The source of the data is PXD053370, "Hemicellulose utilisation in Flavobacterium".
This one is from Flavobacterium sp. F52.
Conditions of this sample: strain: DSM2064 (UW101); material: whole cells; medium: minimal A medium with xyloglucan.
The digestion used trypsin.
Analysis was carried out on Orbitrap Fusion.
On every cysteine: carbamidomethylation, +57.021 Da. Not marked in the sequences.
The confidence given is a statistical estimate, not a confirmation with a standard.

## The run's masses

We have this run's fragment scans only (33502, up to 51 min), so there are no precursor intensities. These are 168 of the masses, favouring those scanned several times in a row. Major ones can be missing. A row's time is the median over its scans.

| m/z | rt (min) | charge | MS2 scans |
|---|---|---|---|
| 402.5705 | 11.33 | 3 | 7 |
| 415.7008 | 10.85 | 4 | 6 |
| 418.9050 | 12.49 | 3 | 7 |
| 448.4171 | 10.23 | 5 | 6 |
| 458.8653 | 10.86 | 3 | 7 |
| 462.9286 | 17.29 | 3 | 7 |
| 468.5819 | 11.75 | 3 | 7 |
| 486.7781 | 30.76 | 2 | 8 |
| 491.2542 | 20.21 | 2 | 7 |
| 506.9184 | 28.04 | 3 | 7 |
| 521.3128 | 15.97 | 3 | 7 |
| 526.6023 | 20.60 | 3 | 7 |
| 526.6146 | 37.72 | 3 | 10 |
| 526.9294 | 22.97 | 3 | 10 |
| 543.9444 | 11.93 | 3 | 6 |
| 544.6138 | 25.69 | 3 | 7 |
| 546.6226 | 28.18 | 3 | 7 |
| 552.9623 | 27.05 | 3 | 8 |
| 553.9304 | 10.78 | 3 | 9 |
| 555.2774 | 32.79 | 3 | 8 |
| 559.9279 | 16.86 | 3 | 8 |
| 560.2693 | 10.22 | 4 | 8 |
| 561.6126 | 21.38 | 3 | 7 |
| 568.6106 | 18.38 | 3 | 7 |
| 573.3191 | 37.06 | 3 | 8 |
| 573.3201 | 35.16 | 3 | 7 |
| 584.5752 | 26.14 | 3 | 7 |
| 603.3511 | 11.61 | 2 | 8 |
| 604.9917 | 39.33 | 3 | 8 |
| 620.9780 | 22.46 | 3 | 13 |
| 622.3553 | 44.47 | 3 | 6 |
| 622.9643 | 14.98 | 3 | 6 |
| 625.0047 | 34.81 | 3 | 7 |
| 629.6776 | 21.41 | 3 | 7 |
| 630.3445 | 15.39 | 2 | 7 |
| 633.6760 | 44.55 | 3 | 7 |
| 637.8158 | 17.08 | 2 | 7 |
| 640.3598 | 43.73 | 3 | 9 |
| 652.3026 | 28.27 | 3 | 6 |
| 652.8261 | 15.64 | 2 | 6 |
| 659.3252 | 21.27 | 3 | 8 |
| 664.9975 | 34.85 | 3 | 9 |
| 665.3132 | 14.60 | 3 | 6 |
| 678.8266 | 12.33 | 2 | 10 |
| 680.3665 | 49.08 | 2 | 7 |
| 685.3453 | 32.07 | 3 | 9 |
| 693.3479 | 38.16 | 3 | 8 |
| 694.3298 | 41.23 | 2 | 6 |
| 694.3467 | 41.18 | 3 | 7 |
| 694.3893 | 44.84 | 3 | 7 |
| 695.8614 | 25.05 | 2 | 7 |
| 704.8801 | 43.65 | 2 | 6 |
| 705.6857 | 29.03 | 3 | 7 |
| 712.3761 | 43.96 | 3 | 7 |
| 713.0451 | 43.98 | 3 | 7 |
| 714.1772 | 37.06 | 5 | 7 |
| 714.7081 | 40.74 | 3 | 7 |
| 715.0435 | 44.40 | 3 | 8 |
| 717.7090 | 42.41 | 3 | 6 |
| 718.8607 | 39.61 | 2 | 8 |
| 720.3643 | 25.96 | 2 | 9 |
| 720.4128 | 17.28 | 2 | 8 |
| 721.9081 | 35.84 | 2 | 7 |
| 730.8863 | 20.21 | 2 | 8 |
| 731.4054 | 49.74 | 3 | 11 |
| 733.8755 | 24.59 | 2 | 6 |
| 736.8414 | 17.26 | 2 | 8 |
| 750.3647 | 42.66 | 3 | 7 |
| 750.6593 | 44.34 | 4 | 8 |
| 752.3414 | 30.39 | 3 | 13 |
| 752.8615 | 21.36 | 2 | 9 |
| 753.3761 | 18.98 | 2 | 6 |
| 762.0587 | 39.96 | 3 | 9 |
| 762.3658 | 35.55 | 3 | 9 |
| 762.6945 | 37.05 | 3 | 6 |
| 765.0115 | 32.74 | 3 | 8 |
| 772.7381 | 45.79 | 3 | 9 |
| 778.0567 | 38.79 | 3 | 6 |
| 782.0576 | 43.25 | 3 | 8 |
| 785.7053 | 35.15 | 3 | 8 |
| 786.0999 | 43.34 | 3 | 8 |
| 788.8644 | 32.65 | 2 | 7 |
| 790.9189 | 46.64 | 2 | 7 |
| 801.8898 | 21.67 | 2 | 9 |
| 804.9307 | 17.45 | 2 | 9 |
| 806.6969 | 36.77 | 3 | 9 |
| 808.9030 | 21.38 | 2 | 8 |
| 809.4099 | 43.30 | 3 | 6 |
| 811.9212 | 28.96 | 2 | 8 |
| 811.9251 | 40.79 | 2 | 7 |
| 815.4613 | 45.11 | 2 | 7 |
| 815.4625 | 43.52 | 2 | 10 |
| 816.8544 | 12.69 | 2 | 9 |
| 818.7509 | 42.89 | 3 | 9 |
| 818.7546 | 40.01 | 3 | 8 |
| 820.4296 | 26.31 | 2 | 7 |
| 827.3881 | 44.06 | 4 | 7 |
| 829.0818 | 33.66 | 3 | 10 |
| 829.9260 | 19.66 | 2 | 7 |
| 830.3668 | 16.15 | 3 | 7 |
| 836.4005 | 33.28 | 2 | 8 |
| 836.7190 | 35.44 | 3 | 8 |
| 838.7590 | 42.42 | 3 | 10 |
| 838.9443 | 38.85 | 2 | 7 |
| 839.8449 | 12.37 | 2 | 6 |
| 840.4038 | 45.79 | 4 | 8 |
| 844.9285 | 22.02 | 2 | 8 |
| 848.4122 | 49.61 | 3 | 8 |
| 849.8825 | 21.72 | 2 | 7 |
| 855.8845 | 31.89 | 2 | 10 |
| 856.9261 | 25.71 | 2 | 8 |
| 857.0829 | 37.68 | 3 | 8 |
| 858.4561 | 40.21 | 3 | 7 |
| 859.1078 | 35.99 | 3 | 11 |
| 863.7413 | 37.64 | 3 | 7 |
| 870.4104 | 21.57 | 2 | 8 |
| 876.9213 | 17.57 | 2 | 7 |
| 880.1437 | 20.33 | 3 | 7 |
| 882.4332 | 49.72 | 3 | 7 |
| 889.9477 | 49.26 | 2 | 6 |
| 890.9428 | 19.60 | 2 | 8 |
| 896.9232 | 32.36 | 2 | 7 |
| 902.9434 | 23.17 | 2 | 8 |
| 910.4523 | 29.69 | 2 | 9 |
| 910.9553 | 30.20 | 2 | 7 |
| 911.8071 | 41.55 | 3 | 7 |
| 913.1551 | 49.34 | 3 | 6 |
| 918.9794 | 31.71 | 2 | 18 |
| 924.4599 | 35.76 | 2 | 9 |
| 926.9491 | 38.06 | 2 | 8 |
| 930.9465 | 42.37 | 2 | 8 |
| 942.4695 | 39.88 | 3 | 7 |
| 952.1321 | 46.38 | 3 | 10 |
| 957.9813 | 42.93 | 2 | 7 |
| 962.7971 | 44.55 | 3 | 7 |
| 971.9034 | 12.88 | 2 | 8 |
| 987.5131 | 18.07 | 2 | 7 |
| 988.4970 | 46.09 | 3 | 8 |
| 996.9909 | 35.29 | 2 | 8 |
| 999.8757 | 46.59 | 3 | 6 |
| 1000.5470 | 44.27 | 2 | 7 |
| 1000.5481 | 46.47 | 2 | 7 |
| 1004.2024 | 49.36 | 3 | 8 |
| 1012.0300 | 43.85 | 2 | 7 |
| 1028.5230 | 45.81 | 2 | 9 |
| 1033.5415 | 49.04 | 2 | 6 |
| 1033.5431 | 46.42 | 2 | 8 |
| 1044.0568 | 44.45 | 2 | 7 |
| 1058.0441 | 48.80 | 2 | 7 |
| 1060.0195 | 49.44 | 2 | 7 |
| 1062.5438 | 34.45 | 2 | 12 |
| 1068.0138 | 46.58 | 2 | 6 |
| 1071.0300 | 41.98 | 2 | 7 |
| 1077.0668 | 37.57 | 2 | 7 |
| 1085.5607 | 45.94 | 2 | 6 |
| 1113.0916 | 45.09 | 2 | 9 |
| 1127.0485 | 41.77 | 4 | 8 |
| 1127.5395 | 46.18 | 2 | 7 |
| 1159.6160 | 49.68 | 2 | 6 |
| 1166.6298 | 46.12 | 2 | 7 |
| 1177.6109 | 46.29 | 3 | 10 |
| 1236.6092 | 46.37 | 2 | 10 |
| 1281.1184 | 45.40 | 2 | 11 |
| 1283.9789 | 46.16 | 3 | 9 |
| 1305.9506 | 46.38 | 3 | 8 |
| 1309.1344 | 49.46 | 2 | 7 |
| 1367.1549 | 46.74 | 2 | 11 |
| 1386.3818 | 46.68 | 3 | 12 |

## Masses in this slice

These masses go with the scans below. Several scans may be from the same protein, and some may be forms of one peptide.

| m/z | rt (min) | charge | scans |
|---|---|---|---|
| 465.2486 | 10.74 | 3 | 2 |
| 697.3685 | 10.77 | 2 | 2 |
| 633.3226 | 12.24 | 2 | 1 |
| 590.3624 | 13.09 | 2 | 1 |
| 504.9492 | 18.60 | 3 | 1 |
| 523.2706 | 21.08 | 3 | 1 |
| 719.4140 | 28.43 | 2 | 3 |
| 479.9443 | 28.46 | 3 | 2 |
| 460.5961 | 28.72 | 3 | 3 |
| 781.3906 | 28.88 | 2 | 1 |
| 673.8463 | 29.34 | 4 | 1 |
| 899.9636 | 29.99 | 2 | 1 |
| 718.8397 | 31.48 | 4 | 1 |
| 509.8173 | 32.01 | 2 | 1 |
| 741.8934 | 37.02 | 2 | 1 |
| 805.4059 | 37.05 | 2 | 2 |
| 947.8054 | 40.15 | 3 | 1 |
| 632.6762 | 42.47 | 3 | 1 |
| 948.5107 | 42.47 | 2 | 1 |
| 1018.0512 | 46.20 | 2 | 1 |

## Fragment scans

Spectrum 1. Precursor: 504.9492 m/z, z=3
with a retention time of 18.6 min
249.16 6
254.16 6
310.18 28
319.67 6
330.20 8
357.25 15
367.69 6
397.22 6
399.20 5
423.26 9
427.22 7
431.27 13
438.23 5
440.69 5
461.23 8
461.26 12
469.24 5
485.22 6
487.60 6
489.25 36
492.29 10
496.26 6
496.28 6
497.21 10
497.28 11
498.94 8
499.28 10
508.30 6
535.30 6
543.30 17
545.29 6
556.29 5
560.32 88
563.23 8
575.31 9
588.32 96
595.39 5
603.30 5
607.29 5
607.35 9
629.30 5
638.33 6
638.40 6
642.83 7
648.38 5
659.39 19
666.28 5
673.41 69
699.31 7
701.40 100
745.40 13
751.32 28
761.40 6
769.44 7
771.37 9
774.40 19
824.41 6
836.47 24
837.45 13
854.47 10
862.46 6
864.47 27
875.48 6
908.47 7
Interpretation: EGLKPLTDVEQKR
Assignment confidence: confident, 99%
Source protein: Secretion protein HlyD family protein (NU08_0266, A0A444W4M2, Flavobacterium anhuiense)
Fragment matches: 431.27 y3, 560.32 y4, 659.39 y5, 330.20 y5²⁺, 774.40 y6, 438.23 y7²⁺, 543.30 y9²⁺, 607.35 y10²⁺, 638.40 b6, 854.47 b8, 837.45 b8-NH3, 498.94 parent-H2O³⁺, 499.28 parent-NH3³⁺, 427.22 int(PLTD)

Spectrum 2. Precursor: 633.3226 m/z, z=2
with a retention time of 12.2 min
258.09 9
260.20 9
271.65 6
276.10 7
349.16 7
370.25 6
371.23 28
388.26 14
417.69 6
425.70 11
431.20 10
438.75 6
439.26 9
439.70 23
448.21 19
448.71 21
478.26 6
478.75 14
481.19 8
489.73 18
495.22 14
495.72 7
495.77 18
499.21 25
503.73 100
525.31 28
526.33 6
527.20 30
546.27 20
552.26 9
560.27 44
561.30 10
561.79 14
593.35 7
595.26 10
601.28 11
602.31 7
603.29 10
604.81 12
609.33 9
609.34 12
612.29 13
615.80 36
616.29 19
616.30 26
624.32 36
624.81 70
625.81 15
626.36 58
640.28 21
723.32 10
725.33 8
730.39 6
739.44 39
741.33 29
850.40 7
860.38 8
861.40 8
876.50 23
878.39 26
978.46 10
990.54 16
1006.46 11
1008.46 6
Interpretation: GSMNHLTHQLK
Assignment confidence: confident, 99%
Source protein: (R)-citramalate synthase (NU08_0889, A0A444W2W8, Flavobacterium anhuiense)
Fragment matches: 260.20 y2, 388.26 y3, 525.31 y4, 626.36 y5, 739.44 y6, 876.50 y7, 438.75 y7²⁺, 990.54 y8, 495.77 y8²⁺, 561.30 y9²⁺, 604.81 y10²⁺, 276.10 b3, 527.20 b5, 640.28 b6, 741.33 b7, 878.39 b8, 439.70 b8²⁺, 1006.46 b9, 503.73 b9²⁺, 560.27 b10²⁺, 371.23 y3-NH3, 609.34 y5-NH3, 258.09 b3-H2O, 723.32 b7-H2O, 860.38 b8-H2O, 499.21 a5, 612.29 a6, 850.40 a8, 978.46 a9, 624.32 parent-H2O²⁺, 624.81 parent-NH3²⁺

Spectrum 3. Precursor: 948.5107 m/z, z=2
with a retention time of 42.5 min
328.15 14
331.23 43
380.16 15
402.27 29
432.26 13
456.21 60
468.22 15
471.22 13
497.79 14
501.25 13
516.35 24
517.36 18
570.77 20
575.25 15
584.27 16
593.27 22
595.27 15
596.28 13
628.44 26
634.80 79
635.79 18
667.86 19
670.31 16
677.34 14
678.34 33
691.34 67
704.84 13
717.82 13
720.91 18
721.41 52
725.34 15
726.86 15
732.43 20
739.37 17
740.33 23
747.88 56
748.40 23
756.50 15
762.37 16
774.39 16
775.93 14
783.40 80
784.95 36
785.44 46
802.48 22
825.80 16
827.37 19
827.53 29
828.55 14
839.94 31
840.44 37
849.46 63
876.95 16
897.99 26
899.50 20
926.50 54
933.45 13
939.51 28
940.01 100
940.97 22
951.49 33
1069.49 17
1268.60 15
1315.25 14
Interpretation: TPEQHFSEIAQIIALAK
Assignment confidence: confident, 99%
Source protein: a variant or close relative of (R)-citramalate synthase (NU08_0889, A0A444W2W8, Flavobacterium anhuiense)
Fragment matches: 331.23 y3, 402.27 y4, 628.44 y6, 756.50 y7, 827.53 y8, 720.91 y13²⁺, 784.95 y14²⁺, 849.46 y15²⁺, 897.99 y16²⁺, 328.15 b3, 456.21 b4, 593.27 b5, 740.33 b6, 827.37 b7, 1069.49 b9, 570.77 b10²⁺, 1268.60 b11, 634.80 b11²⁺, 691.34 b12²⁺, 747.88 b13²⁺, 783.40 b14²⁺, 839.94 b15²⁺, 775.93 y14-H2O²⁺, 575.25 b5-H2O, 739.37 b13-NH3²⁺, 774.39 b14-H2O²⁺, 939.51 parent-H2O²⁺, 940.01 parent-NH3²⁺, 840.44 b15²⁺ isotope

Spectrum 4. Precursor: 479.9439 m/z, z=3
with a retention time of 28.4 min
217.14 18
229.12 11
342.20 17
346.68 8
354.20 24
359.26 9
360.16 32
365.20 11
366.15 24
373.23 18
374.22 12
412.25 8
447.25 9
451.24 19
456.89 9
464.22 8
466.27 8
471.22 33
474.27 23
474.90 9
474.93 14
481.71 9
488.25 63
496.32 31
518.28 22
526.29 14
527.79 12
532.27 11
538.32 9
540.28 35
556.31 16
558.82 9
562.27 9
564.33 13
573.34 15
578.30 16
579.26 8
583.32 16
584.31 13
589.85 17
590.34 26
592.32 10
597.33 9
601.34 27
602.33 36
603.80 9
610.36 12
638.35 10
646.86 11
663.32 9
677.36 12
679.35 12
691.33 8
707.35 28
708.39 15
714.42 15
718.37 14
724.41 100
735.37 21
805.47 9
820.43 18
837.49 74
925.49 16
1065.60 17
Interpretation: KMIDILNNHIVK
Assignment confidence: confident, 99%
Fragment matches: 359.26 y3, 496.32 y4, 610.36 y5, 724.41 y6, 837.49 y7, 1065.60 y9, 589.85 y10²⁺, 373.23 b3, 488.25 b4, 601.34 b5, 714.42 b6, 540.28 b9²⁺, 354.20 y6-NH3²⁺, 471.22 b4-NH3, 584.31 b5-NH3, 573.34 a5, 474.27 parent-NH3³⁺, 342.20 int(IDI), 360.16 int(MID), 366.15 int(NNH)

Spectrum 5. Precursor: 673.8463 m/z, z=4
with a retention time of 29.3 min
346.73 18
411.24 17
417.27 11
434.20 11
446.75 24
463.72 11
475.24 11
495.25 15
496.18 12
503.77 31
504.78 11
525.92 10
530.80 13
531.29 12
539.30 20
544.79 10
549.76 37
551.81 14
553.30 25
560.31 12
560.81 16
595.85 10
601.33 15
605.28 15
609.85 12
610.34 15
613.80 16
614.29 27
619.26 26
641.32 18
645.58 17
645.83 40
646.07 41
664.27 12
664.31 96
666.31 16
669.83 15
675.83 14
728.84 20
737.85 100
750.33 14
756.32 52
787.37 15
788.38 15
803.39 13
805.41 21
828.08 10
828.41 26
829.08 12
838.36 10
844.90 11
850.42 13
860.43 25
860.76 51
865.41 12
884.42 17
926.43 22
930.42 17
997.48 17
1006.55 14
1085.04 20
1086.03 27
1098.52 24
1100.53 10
Interpretation: IPANKPIVGDNVFTQTAGIHADGDNK
Assignment confidence: confident, 99%
Source protein: (R)-citramalate synthase (NU08_0889, A0A444W2W8, Flavobacterium anhuiense)
Fragment matches: 619.26 y6, 756.32 y7, 926.43 y9, 463.72 y9²⁺, 997.48 y10, 1098.52 y11, 549.76 y11²⁺, 613.80 y12²⁺, 664.31 y13²⁺, 737.85 y14²⁺, 787.37 y15²⁺, 930.42 y18²⁺, 1085.04 y21²⁺, 828.08 y24³⁺, 860.43 y25³⁺, 645.58 y25⁴⁺, 417.27 b8²⁺, 560.31 b11²⁺, 609.85 b12²⁺, 605.28 y12-NH3²⁺, 728.84 y14-H2O²⁺, 551.81 b11-NH3²⁺, 601.33 b12-NH3²⁺, 411.24 int(PANK), 560.81 b11²⁺ isotope, 645.83 y25⁴⁺ isotope, 646.07 y25⁴⁺ 2nd isotope, 828.41 y24³⁺ isotope, 860.76 y25³⁺ isotope

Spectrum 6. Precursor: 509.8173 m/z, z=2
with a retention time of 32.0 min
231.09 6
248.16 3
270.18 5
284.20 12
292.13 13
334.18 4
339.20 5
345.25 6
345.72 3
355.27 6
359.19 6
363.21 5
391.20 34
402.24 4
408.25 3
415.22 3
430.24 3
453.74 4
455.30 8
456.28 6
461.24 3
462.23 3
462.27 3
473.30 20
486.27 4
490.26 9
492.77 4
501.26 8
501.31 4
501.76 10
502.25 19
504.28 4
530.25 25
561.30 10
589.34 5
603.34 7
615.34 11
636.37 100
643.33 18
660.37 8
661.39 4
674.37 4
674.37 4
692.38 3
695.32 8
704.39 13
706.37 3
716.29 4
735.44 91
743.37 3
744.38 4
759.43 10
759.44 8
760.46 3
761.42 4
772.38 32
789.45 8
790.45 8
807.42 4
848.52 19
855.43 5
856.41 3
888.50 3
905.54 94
Interpretation: LGLVYQVVK
Assignment confidence: confident, 99%
Fragment matches: 345.25 y3, 473.30 y4, 636.37 y5, 735.44 y6, 848.52 y7, 905.54 y8, 284.20 b3, 456.28 y4-NH3, 501.31 parent-NH3²⁺, 270.18 int(GLV), 292.13 int(YQ), 391.20 int(VYQ), 490.26 int(VYQV), 504.28 int(LVYQ)

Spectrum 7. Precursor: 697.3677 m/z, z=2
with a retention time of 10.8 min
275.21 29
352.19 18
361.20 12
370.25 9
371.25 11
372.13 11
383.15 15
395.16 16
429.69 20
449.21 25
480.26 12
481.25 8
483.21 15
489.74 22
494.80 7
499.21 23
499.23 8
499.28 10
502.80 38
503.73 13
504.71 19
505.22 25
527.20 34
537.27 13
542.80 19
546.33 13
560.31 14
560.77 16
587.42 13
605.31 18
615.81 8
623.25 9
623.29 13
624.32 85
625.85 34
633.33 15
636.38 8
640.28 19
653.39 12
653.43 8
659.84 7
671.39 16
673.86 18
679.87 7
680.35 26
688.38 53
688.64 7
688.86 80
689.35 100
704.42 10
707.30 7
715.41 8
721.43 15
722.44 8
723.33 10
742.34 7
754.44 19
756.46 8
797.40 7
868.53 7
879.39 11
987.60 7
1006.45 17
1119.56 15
Relative to scan 2, this peptide measures about 128.09 Da heavier. Recurring here: that scan's b5, b6, b9 and b9²⁺. Moved by the same mass, divided by the ion's charge: that scan's b10²⁺ to 624.32 (b11²⁺ here), y5 to 754.44 (y6 here), y7²⁺ to 502.80 (y8²⁺ here).
Interpretation: GSMNHLTHQLKK
Assignment confidence: confident, 99%
Source protein: (R)-citramalate synthase (NU08_0889, A0A444W2W8, Flavobacterium anhuiense)
Fragment matches: 275.21 y2, 754.44 y6, 502.80 y8²⁺, 527.20 b5, 640.28 b6, 1006.45 b9, 503.73 b9²⁺, 624.32 b11²⁺, 636.38 y5-NH3, 372.13 b4-H2O, 623.25 b6-NH3, 723.33 b7-H2O, 615.81 b11-NH3²⁺, 499.21 a5, 688.38 parent-H2O²⁺, 688.86 parent-NH3²⁺, 370.25 int(QLK)

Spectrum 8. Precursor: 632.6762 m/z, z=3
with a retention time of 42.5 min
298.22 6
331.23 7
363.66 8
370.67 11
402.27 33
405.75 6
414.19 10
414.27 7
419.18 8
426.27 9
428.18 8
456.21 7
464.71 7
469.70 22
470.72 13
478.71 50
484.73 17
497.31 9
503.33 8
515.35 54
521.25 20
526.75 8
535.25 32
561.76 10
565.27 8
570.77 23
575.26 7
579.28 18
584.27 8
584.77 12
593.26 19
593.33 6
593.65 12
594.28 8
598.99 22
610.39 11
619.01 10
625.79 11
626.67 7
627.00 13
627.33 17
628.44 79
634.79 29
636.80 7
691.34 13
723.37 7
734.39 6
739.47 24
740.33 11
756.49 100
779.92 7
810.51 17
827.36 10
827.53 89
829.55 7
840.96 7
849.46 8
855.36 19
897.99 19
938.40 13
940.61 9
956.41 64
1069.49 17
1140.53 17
The same neutral mass as scan 3, in a different charge state and at about the same time. Shared peaks include scan 3's b12²⁺, y3, y4, y6, y7, y8, y15²⁺ and y16²⁺.
Interpretation: TPEQHFSEIAQIIALAK
Assignment confidence: confident, 99%
Source protein: a variant or close relative of (R)-citramalate synthase (NU08_0889, A0A444W2W8, Flavobacterium anhuiense)
Fragment matches: 331.23 y3, 402.27 y4, 515.35 y5, 628.44 y6, 756.49 y7, 827.53 y8, 414.27 y8²⁺, 940.61 y9, 849.46 y15²⁺, 897.99 y16²⁺, 598.99 y16³⁺, 456.21 b4, 593.26 b5, 740.33 b6, 370.67 b6²⁺, 827.36 b7, 414.19 b7²⁺, 956.41 b8, 478.71 b8²⁺, 1069.49 b9, 535.25 b9²⁺, 1140.53 b10, 570.77 b10²⁺, 634.79 b11²⁺, 691.34 b12²⁺, 739.47 y7-NH3, 810.51 y8-NH3, 405.75 y8-NH3²⁺, 575.26 b5-H2O, 938.40 b8-H2O, 469.70 b8-H2O²⁺, 561.76 b10-H2O²⁺, 625.79 b11-H2O²⁺, 565.27 a5, 626.67 parent-H2O³⁺, 627.00 parent-NH3³⁺, 426.27 int(IAQI), 627.33 parent-NH3³⁺ isotope

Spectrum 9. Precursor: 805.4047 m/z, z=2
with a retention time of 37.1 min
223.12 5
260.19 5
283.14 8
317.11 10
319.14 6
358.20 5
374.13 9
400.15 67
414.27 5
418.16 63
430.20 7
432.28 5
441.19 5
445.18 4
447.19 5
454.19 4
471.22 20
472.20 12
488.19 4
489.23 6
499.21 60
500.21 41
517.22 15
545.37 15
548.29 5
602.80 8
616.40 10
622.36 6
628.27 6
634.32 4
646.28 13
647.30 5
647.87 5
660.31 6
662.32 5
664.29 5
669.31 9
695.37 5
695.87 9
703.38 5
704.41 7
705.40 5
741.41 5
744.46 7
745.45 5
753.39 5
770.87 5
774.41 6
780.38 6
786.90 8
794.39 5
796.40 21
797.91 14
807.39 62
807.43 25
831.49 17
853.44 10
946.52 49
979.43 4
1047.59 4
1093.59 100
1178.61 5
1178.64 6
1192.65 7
Interpretation: SDNTVFDSQALTALK
Assignment confidence: confident, 99%
Fragment matches: 260.19 y2, 432.28 y4, 545.37 y5, 616.40 y6, 744.46 y7, 831.49 y8, 946.52 y9, 1093.59 y10, 1192.65 y11, 317.11 b3, 418.16 b4, 517.22 b5, 664.29 b6, 414.27 y4-H2O, 695.37 y13-H2O²⁺, 695.87 y13-NH3²⁺, 400.15 b4-H2O, 499.21 b5-H2O, 646.28 b6-H2O, 489.23 a5, 796.40 parent-H2O²⁺

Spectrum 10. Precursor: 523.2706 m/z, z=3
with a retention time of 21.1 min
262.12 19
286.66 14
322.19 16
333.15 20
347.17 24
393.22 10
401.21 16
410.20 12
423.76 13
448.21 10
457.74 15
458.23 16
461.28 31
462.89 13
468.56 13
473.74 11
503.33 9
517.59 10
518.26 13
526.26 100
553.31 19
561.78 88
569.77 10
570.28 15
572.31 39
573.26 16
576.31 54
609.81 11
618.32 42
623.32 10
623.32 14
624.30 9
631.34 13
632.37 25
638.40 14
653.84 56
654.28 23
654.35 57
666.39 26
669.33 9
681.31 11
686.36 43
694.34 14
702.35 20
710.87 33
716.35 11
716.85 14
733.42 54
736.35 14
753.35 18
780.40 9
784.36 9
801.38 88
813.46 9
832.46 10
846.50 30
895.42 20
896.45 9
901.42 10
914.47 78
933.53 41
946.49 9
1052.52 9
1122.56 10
Interpretation: FNALAHLDNPKGDR
Assignment confidence: confident, 99%
Fragment matches: 347.17 y3, 572.31 y5, 286.66 y5²⁺, 686.36 y6, 801.38 y7, 914.47 y8, 457.74 y8²⁺, 526.26 y9²⁺, 1122.56 y10, 561.78 y10²⁺, 618.32 y11²⁺, 653.84 y12²⁺, 710.87 y13²⁺, 262.12 b2, 333.15 b3, 654.35 b6, 458.23 y4-NH3, 669.33 y6-NH3, 784.36 y7-NH3, 896.45 y8-H2O, 609.81 y11-NH3²⁺, 702.35 y13-NH3²⁺, 517.59 parent-NH3³⁺, 322.19 int(LAH), 393.22 int(ALAH)

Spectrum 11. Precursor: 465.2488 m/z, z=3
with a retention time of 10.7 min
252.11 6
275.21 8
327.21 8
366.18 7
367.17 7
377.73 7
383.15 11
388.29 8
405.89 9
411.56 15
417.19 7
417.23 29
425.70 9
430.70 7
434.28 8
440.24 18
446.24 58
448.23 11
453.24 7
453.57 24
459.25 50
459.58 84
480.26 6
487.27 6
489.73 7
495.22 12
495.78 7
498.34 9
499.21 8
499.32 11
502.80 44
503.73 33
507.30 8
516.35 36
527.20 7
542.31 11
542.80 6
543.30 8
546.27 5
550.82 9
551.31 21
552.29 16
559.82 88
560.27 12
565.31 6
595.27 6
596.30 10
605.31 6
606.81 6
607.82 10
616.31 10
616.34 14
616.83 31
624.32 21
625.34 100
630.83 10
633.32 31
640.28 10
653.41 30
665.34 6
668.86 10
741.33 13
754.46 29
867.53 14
The same neutral mass as scan 7, at another charge and at about the same time. Recurring here: that scan's b5, b6, b9²⁺, b11²⁺, y2, y6 and y8²⁺.
Interpretation: GSMNHLTHQLKK
Assignment confidence: confident, 99%
Source protein: (R)-citramalate synthase (NU08_0889, A0A444W2W8, Flavobacterium anhuiense)
Fragment matches: 275.21 y2, 388.29 y3, 516.35 y4, 653.41 y5, 327.21 y5²⁺, 754.46 y6, 377.73 y6²⁺, 867.53 y7, 434.28 y7²⁺, 502.80 y8²⁺, 559.82 y9²⁺, 625.34 y10²⁺, 417.23 y10³⁺, 668.86 y11²⁺, 446.24 y11³⁺, 527.20 b5, 640.28 b6, 741.33 b7, 503.73 b9²⁺, 560.27 b10²⁺, 624.32 b11²⁺, 498.34 y4-H2O, 499.32 y4-NH3, 550.82 y9-H2O²⁺, 551.31 y9-NH3²⁺, 616.34 y10-H2O²⁺, 616.83 y10-NH3²⁺, 430.70 b8-H2O²⁺, 495.22 b9-NH3²⁺, 499.21 a5, 459.25 parent-H2O³⁺, 459.58 parent-NH3³⁺, 252.11 int(NH), 367.17 int(THQ), 383.15 int(MNH), 480.26 int(LTHQ), 507.30 int(HQLK)

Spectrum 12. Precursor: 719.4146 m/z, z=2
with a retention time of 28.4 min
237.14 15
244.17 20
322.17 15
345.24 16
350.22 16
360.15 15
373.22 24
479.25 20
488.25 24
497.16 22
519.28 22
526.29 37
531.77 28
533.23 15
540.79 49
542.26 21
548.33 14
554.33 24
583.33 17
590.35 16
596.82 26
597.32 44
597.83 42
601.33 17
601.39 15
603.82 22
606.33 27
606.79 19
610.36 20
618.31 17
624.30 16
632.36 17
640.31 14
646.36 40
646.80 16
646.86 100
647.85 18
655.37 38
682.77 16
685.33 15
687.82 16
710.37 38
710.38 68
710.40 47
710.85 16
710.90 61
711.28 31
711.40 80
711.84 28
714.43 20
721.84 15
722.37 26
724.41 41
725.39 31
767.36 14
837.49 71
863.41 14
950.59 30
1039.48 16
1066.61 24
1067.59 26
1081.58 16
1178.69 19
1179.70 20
The same neutral mass as scan 4, at another charge and at about the same time. Recurring here: scan 4's b3, b4, b5, b6, y5, y6 and y7.
Interpretation: KMIDILNNHIVK
Assignment confidence: confident, 99%
Fragment matches: 610.36 y5, 724.41 y6, 837.49 y7, 950.59 y8, 1178.69 y10, 655.37 y11²⁺, 373.22 b3, 488.25 b4, 601.33 b5, 714.43 b6, 596.82 b10²⁺, 646.36 b11²⁺, 646.86 y11-NH3²⁺, 583.33 b5-H2O, 531.77 b9-NH3²⁺, 710.40 parent-H2O²⁺, 710.90 parent-NH3²⁺, 350.22 int(HIV), 360.15 int(MID), 711.40 parent-NH3²⁺ isotope, 1179.70 y10 isotope

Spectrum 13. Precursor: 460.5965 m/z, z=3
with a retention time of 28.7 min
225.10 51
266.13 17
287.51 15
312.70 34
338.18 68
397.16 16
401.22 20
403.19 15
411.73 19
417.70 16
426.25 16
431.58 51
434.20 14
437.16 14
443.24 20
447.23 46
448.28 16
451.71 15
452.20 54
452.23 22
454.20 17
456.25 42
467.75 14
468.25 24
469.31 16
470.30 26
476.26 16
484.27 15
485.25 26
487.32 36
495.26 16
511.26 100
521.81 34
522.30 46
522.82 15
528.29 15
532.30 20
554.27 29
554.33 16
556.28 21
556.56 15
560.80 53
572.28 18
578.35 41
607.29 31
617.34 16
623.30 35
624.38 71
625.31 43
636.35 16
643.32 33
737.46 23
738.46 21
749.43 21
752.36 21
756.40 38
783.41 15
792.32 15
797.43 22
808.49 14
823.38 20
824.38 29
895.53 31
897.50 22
Interpretation: SHLFSALHQVLK
Assignment confidence: confident, 99%
Fragment matches: 487.32 y4, 624.38 y5, 312.70 y5²⁺, 737.46 y6, 808.49 y7, 895.53 y8, 448.28 y8²⁺, 521.81 y9²⁺, 578.35 y10²⁺, 431.58 y11³⁺, 225.10 b2, 338.18 b3, 485.25 b4, 572.28 b5, 643.32 b6, 756.40 b7, 447.23 b8²⁺, 511.26 b9²⁺, 560.80 b10²⁺, 617.34 b11²⁺, 469.31 y4-H2O, 470.30 y4-NH3, 554.27 b5-H2O, 625.31 b6-H2O, 266.13 int(HQ)

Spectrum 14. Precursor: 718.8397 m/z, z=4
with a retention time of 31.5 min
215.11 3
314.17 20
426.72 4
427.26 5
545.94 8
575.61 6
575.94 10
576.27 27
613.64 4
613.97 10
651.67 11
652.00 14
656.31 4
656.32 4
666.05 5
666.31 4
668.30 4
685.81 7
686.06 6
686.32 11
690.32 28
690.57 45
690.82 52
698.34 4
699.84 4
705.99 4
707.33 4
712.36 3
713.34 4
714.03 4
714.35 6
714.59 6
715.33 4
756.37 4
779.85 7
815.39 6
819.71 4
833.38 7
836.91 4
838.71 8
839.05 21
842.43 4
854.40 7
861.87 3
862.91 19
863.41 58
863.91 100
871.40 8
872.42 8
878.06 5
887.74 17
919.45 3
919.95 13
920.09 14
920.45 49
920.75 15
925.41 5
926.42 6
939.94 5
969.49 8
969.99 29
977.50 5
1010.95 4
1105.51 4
Interpretation: LPFGGVGHSGIGAYHGQMSFDTFSHHK picked at isotope +1
Assignment confidence: fairly confident, 85%
Alternative assignments: something unlisted, doubtful, 15%
Fragment matches: 756.37 y6, 871.40 y7, 1105.51 y9, 779.85 y13²⁺, 925.41 y16²⁺, 819.71 y23³⁺, 838.71 y24³⁺, 887.74 y25³⁺, 666.05 y25⁴⁺, 920.09 y26³⁺, 690.32 y26⁴⁺, 426.72 b9²⁺, 545.94 b17³⁺, 705.99 b21³⁺, 863.41 b25³⁺, 714.35 parent-NH3⁴⁺, 666.31 y25⁴⁺ isotope, 690.57 y26⁴⁺ isotope, 690.82 y26⁴⁺ 2nd isotope, 839.05 y24³⁺ isotope

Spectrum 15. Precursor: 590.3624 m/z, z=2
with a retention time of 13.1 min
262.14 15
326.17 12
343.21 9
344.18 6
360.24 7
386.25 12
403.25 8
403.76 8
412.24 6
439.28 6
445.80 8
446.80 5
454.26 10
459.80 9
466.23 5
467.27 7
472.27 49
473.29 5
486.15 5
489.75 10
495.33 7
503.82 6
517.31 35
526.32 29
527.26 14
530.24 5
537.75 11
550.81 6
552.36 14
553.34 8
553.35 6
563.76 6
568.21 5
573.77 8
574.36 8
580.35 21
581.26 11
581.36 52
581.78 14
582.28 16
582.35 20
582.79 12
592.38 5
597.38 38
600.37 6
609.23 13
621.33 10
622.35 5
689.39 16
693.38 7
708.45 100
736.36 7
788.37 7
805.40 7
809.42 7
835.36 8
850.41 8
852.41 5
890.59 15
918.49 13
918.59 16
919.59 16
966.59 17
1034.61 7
Interpretation: GRPGVIKPIDK
Assignment confidence: confident, 99%
Source protein: Signal peptidase I (lepB, A0AAC9D2T8, Flavobacterium anhuiense)
Fragment matches: 262.14 y2, 472.27 y4, 600.37 y5, 966.59 y9, 467.27 b5, 580.35 b6, 708.45 b7, 403.25 b8²⁺, 918.59 b9, 459.80 b9²⁺, 517.31 b10²⁺, 454.26 y4-H2O, 582.35 y5-H2O, 553.34 y10-NH3²⁺, 439.28 a5, 552.36 a6, 890.59 a9, 581.36 parent-H2O²⁺, 326.17 int(PID), 495.33 int(PGVIK), 592.38 int(PGVIKP), 403.76 b8²⁺ isotope, 919.59 b9 isotope

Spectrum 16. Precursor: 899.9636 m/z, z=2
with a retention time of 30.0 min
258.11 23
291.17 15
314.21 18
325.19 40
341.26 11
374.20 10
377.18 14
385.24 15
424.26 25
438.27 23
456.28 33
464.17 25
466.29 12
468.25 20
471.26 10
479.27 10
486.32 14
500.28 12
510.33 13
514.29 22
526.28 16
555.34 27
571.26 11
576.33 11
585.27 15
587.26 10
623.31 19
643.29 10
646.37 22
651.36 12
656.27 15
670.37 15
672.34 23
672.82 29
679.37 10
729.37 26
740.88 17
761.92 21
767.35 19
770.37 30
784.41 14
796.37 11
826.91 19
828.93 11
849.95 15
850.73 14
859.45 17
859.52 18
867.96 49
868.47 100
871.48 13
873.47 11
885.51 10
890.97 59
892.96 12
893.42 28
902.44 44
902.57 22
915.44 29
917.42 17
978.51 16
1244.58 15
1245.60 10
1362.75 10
Interpretation: AASILVDSKFESIM(+15.99)GSK
Assignment confidence: confident, 99%
Fragment matches: 291.17 y3, 767.35 y7, 1244.58 y11, 672.34 y12²⁺, 828.93 y15²⁺, 456.28 b5, 555.34 b6, 670.37 b7, 885.51 b9, 826.91 b16²⁺, 374.20 y4-CH4SO, 325.19 b4-H2O, 438.27 b5-H2O, 868.47 b9-NH3, 867.96 parent-CH4SO²⁺, 890.97 parent-H2O²⁺, 314.21 int(SIL), 385.24 int(ASIL)

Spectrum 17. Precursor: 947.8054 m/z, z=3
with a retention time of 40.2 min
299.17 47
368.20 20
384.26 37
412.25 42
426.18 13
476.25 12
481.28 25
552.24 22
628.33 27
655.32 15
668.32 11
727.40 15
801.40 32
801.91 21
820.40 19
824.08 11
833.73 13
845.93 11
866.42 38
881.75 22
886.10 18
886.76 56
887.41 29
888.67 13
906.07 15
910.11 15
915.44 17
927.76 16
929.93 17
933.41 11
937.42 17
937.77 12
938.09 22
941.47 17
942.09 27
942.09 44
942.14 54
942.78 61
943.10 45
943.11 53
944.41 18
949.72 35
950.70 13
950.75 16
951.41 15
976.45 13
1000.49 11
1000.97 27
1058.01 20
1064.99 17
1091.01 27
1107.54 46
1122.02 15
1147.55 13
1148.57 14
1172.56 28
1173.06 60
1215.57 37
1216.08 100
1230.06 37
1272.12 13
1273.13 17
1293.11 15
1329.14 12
Interpretation: IANLSEVDYVVTEVDPSDEKLQSYK
Assignment confidence: fairly confident, 90%
Fragment matches: 655.32 y11²⁺, 1000.49 y17²⁺, 1058.01 y18²⁺, 1107.54 y19²⁺, 1215.57 y21²⁺, 1272.12 y22²⁺, 1329.14 y23²⁺, 910.11 y24³⁺, 299.17 b3, 412.25 b4, 628.33 b6, 727.40 b7, 481.28 b5-H2O, 384.26 a4, 942.14 parent-NH3³⁺

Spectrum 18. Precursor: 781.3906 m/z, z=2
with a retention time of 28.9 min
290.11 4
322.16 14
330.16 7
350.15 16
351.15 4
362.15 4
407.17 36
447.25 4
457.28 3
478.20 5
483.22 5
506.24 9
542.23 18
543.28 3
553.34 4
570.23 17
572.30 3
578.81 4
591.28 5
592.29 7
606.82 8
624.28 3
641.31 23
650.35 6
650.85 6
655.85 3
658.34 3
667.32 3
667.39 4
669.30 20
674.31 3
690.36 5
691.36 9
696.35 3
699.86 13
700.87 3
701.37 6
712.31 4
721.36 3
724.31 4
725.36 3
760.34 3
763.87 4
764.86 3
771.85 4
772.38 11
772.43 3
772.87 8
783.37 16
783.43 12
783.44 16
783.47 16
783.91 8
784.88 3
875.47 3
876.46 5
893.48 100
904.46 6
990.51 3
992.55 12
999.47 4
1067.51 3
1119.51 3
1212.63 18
Interpretation: YWGYVPENHIVGK
Assignment confidence: confident, 99%
Source protein: Signal peptidase I (lepB, A0AAC9D2T8, Flavobacterium anhuiense)
Fragment matches: 553.34 y5, 667.39 y6, 893.48 y8, 447.25 y8²⁺, 992.55 y9, 1212.63 y11, 606.82 y11²⁺, 699.86 y12²⁺, 350.15 b2, 407.17 b3, 570.23 b4, 669.30 b5, 650.35 y6-NH3, 875.47 y8-H2O, 876.46 y8-NH3, 691.36 y12-NH3²⁺, 322.16 a2, 542.23 a4, 641.31 a5, 772.38 parent-H2O²⁺, 772.87 parent-NH3²⁺, 478.20 int(PENH), 506.24 int(WGYV), 591.28 int(PENHI)

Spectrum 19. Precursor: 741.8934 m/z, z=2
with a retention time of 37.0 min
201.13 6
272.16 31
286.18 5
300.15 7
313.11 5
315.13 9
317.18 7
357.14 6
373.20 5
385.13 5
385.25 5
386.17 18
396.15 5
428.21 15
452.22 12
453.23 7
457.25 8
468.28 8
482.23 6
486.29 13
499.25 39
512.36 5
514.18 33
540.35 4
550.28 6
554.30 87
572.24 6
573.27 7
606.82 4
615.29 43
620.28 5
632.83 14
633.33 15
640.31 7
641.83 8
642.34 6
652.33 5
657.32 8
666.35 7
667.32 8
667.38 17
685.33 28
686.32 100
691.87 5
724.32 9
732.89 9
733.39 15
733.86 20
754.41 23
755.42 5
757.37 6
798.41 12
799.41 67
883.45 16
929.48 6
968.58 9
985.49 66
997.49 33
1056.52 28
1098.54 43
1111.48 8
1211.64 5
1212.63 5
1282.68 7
Interpretation: TVALTNESLPFYK
Assignment confidence: confident, 99%
Source protein: Signal peptidase I (lepB, A0AAC9D2T8, Flavobacterium anhuiense)
Fragment matches: 457.25 y3, 554.30 y4, 667.38 y5, 754.41 y6, 883.45 y7, 997.49 y8, 499.25 y8²⁺, 1098.54 y9, 1211.64 y10, 1282.68 y11, 641.83 y11²⁺, 272.16 b3, 385.25 b4, 486.29 b5, 929.48 b9, 632.83 y11-H2O²⁺, 633.33 y11-NH3²⁺, 468.28 b5-H2O, 798.41 b8-H2O, 732.89 parent-H2O²⁺, 733.39 parent-NH3²⁺, 286.18 int(ALT)
Probable second peptide in the scan: IGEQAWIAYYNR/2 at m/z 742.37, with 300.15 b3, 428.21 b4, 452.22 y3, 615.29 y4, 685.33 b6, 686.32 y5, 799.41 y6, 985.49 y7, 1056.52 y8

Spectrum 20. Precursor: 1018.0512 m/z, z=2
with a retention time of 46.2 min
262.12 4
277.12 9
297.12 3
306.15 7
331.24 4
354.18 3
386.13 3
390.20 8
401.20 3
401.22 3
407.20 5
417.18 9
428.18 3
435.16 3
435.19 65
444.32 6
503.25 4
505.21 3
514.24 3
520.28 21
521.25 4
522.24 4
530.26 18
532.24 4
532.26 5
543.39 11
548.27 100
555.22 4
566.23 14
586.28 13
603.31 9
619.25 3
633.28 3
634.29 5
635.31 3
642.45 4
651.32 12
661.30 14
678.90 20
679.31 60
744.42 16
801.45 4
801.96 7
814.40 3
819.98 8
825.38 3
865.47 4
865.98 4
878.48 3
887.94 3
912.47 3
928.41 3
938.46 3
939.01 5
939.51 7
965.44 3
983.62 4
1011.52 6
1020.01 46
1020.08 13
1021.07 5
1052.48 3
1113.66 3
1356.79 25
Interpretation: SAFEIMPFENNLVVLALK
Assignment confidence: confident, 99%
Fragment matches: 331.24 y3, 444.32 y4, 543.39 y5, 642.45 y6, 983.62 y9, 1356.79 y12, 678.90 y12²⁺, 744.42 y13²⁺, 865.47 y15²⁺, 939.01 y16²⁺, 306.15 b3, 435.19 b4, 548.27 b5, 679.31 b6, 1052.48 b9, 417.18 b4-H2O, 530.26 b5-H2O, 661.30 b6-H2O, 520.28 a5, 651.32 a6, 277.12 int(FE), 390.20 int(FEI), 505.21 int(MPFE), 865.98 y15²⁺ isotope, 939.51 y16²⁺ isotope

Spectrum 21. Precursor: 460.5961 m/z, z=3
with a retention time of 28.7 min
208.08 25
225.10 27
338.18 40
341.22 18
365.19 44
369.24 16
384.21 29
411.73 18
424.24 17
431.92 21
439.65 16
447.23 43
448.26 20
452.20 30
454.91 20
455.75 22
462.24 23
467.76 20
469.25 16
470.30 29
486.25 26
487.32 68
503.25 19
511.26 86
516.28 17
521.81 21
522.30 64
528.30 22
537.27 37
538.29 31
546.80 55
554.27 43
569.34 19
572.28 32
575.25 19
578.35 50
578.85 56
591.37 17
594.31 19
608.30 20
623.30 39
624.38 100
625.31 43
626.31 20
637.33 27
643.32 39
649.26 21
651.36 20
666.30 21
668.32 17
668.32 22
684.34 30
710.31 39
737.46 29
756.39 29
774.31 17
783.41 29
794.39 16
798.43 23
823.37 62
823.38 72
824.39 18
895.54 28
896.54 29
Same precursor as scan 13 and at about the same time. The peaks in common include scan 13's b9²⁺, y4, y5, y6, y8, y8²⁺, y9²⁺ and y10²⁺.
Interpretation: SHLFSALHQVLK
Assignment confidence: confident, 99%
Fragment matches: 487.32 y4, 624.38 y5, 737.46 y6, 369.24 y6²⁺, 895.54 y8, 448.26 y8²⁺, 521.81 y9²⁺, 578.35 y10²⁺, 225.10 b2, 338.18 b3, 572.28 b5, 643.32 b6, 756.39 b7, 447.23 b8²⁺, 511.26 b9²⁺, 470.30 y4-NH3, 569.34 y10-H2O²⁺, 554.27 b5-H2O, 625.31 b6-H2O, 341.22 int(QVL), 365.19 int(HQV), 578.85 y10²⁺ isotope, 896.54 y8 isotope

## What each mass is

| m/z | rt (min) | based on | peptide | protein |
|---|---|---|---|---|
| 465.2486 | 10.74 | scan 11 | GSMNHLTHQLKK | (R)-citramalate synthase (A0A444W2W8) |
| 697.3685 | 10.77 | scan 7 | GSMNHLTHQLKK | (R)-citramalate synthase (A0A444W2W8) |
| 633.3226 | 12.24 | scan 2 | GSMNHLTHQLK | (R)-citramalate synthase (A0A444W2W8) |
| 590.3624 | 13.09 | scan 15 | GRPGVIKPIDK | lepB |
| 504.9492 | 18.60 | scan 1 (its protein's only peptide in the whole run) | EGLKPLTDVEQKR | Secretion protein HlyD family protein (A0A444W4M2) (rests on one peptide) |
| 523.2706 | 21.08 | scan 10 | FNALAHLDNPKGDR | - |
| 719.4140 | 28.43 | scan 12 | KMIDILNNHIVK | - |
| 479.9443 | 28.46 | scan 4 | KMIDILNNHIVK | - |
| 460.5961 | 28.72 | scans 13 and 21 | SHLFSALHQVLK | - |
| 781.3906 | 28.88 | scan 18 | YWGYVPENHIVGK | lepB |
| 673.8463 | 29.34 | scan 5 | IPANKPIVGDNVFTQTAGIHADGDNK | (R)-citramalate synthase (A0A444W2W8) |
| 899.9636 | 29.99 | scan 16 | AASILVDSKFESIM(+15.99)GSK | - |
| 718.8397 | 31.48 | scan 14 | LPFGGVGHSGIGAYHGQMSFDTFSHHK picked at isotope +1 | - |
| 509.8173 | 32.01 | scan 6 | LGLVYQVVK | - |
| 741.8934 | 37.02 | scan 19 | TVALTNESLPFYK | lepB |
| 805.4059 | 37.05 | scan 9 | SDNTVFDSQALTALK | - |
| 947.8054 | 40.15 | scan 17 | IANLSEVDYVVTEVDPSDEKLQSYK | - |
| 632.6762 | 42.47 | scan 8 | TPEQHFSEIAQIIALAK | a variant or close relative of (R)-citramalate synthase (A0A444W2W8) |
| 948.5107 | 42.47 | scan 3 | TPEQHFSEIAQIIALAK | a variant or close relative of (R)-citramalate synthase (A0A444W2W8) |
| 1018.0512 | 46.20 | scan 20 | SAFEIMPFENNLVVLALK | - |

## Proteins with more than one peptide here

- Scans 2, 3, 5, 7, 8 and 11: 4 peptides of (R)-citramalate synthase (NU08_0889, A0A444W2W8, Flavobacterium anhuiense) or of its close relatives.
- Scans 15, 18 and 19: 3 peptides of Signal peptidase I (lepB, A0AAC9D2T8, Flavobacterium anhuiense). These scans cover residues 237-247, 381-393 and 443-455 of its 517 residues.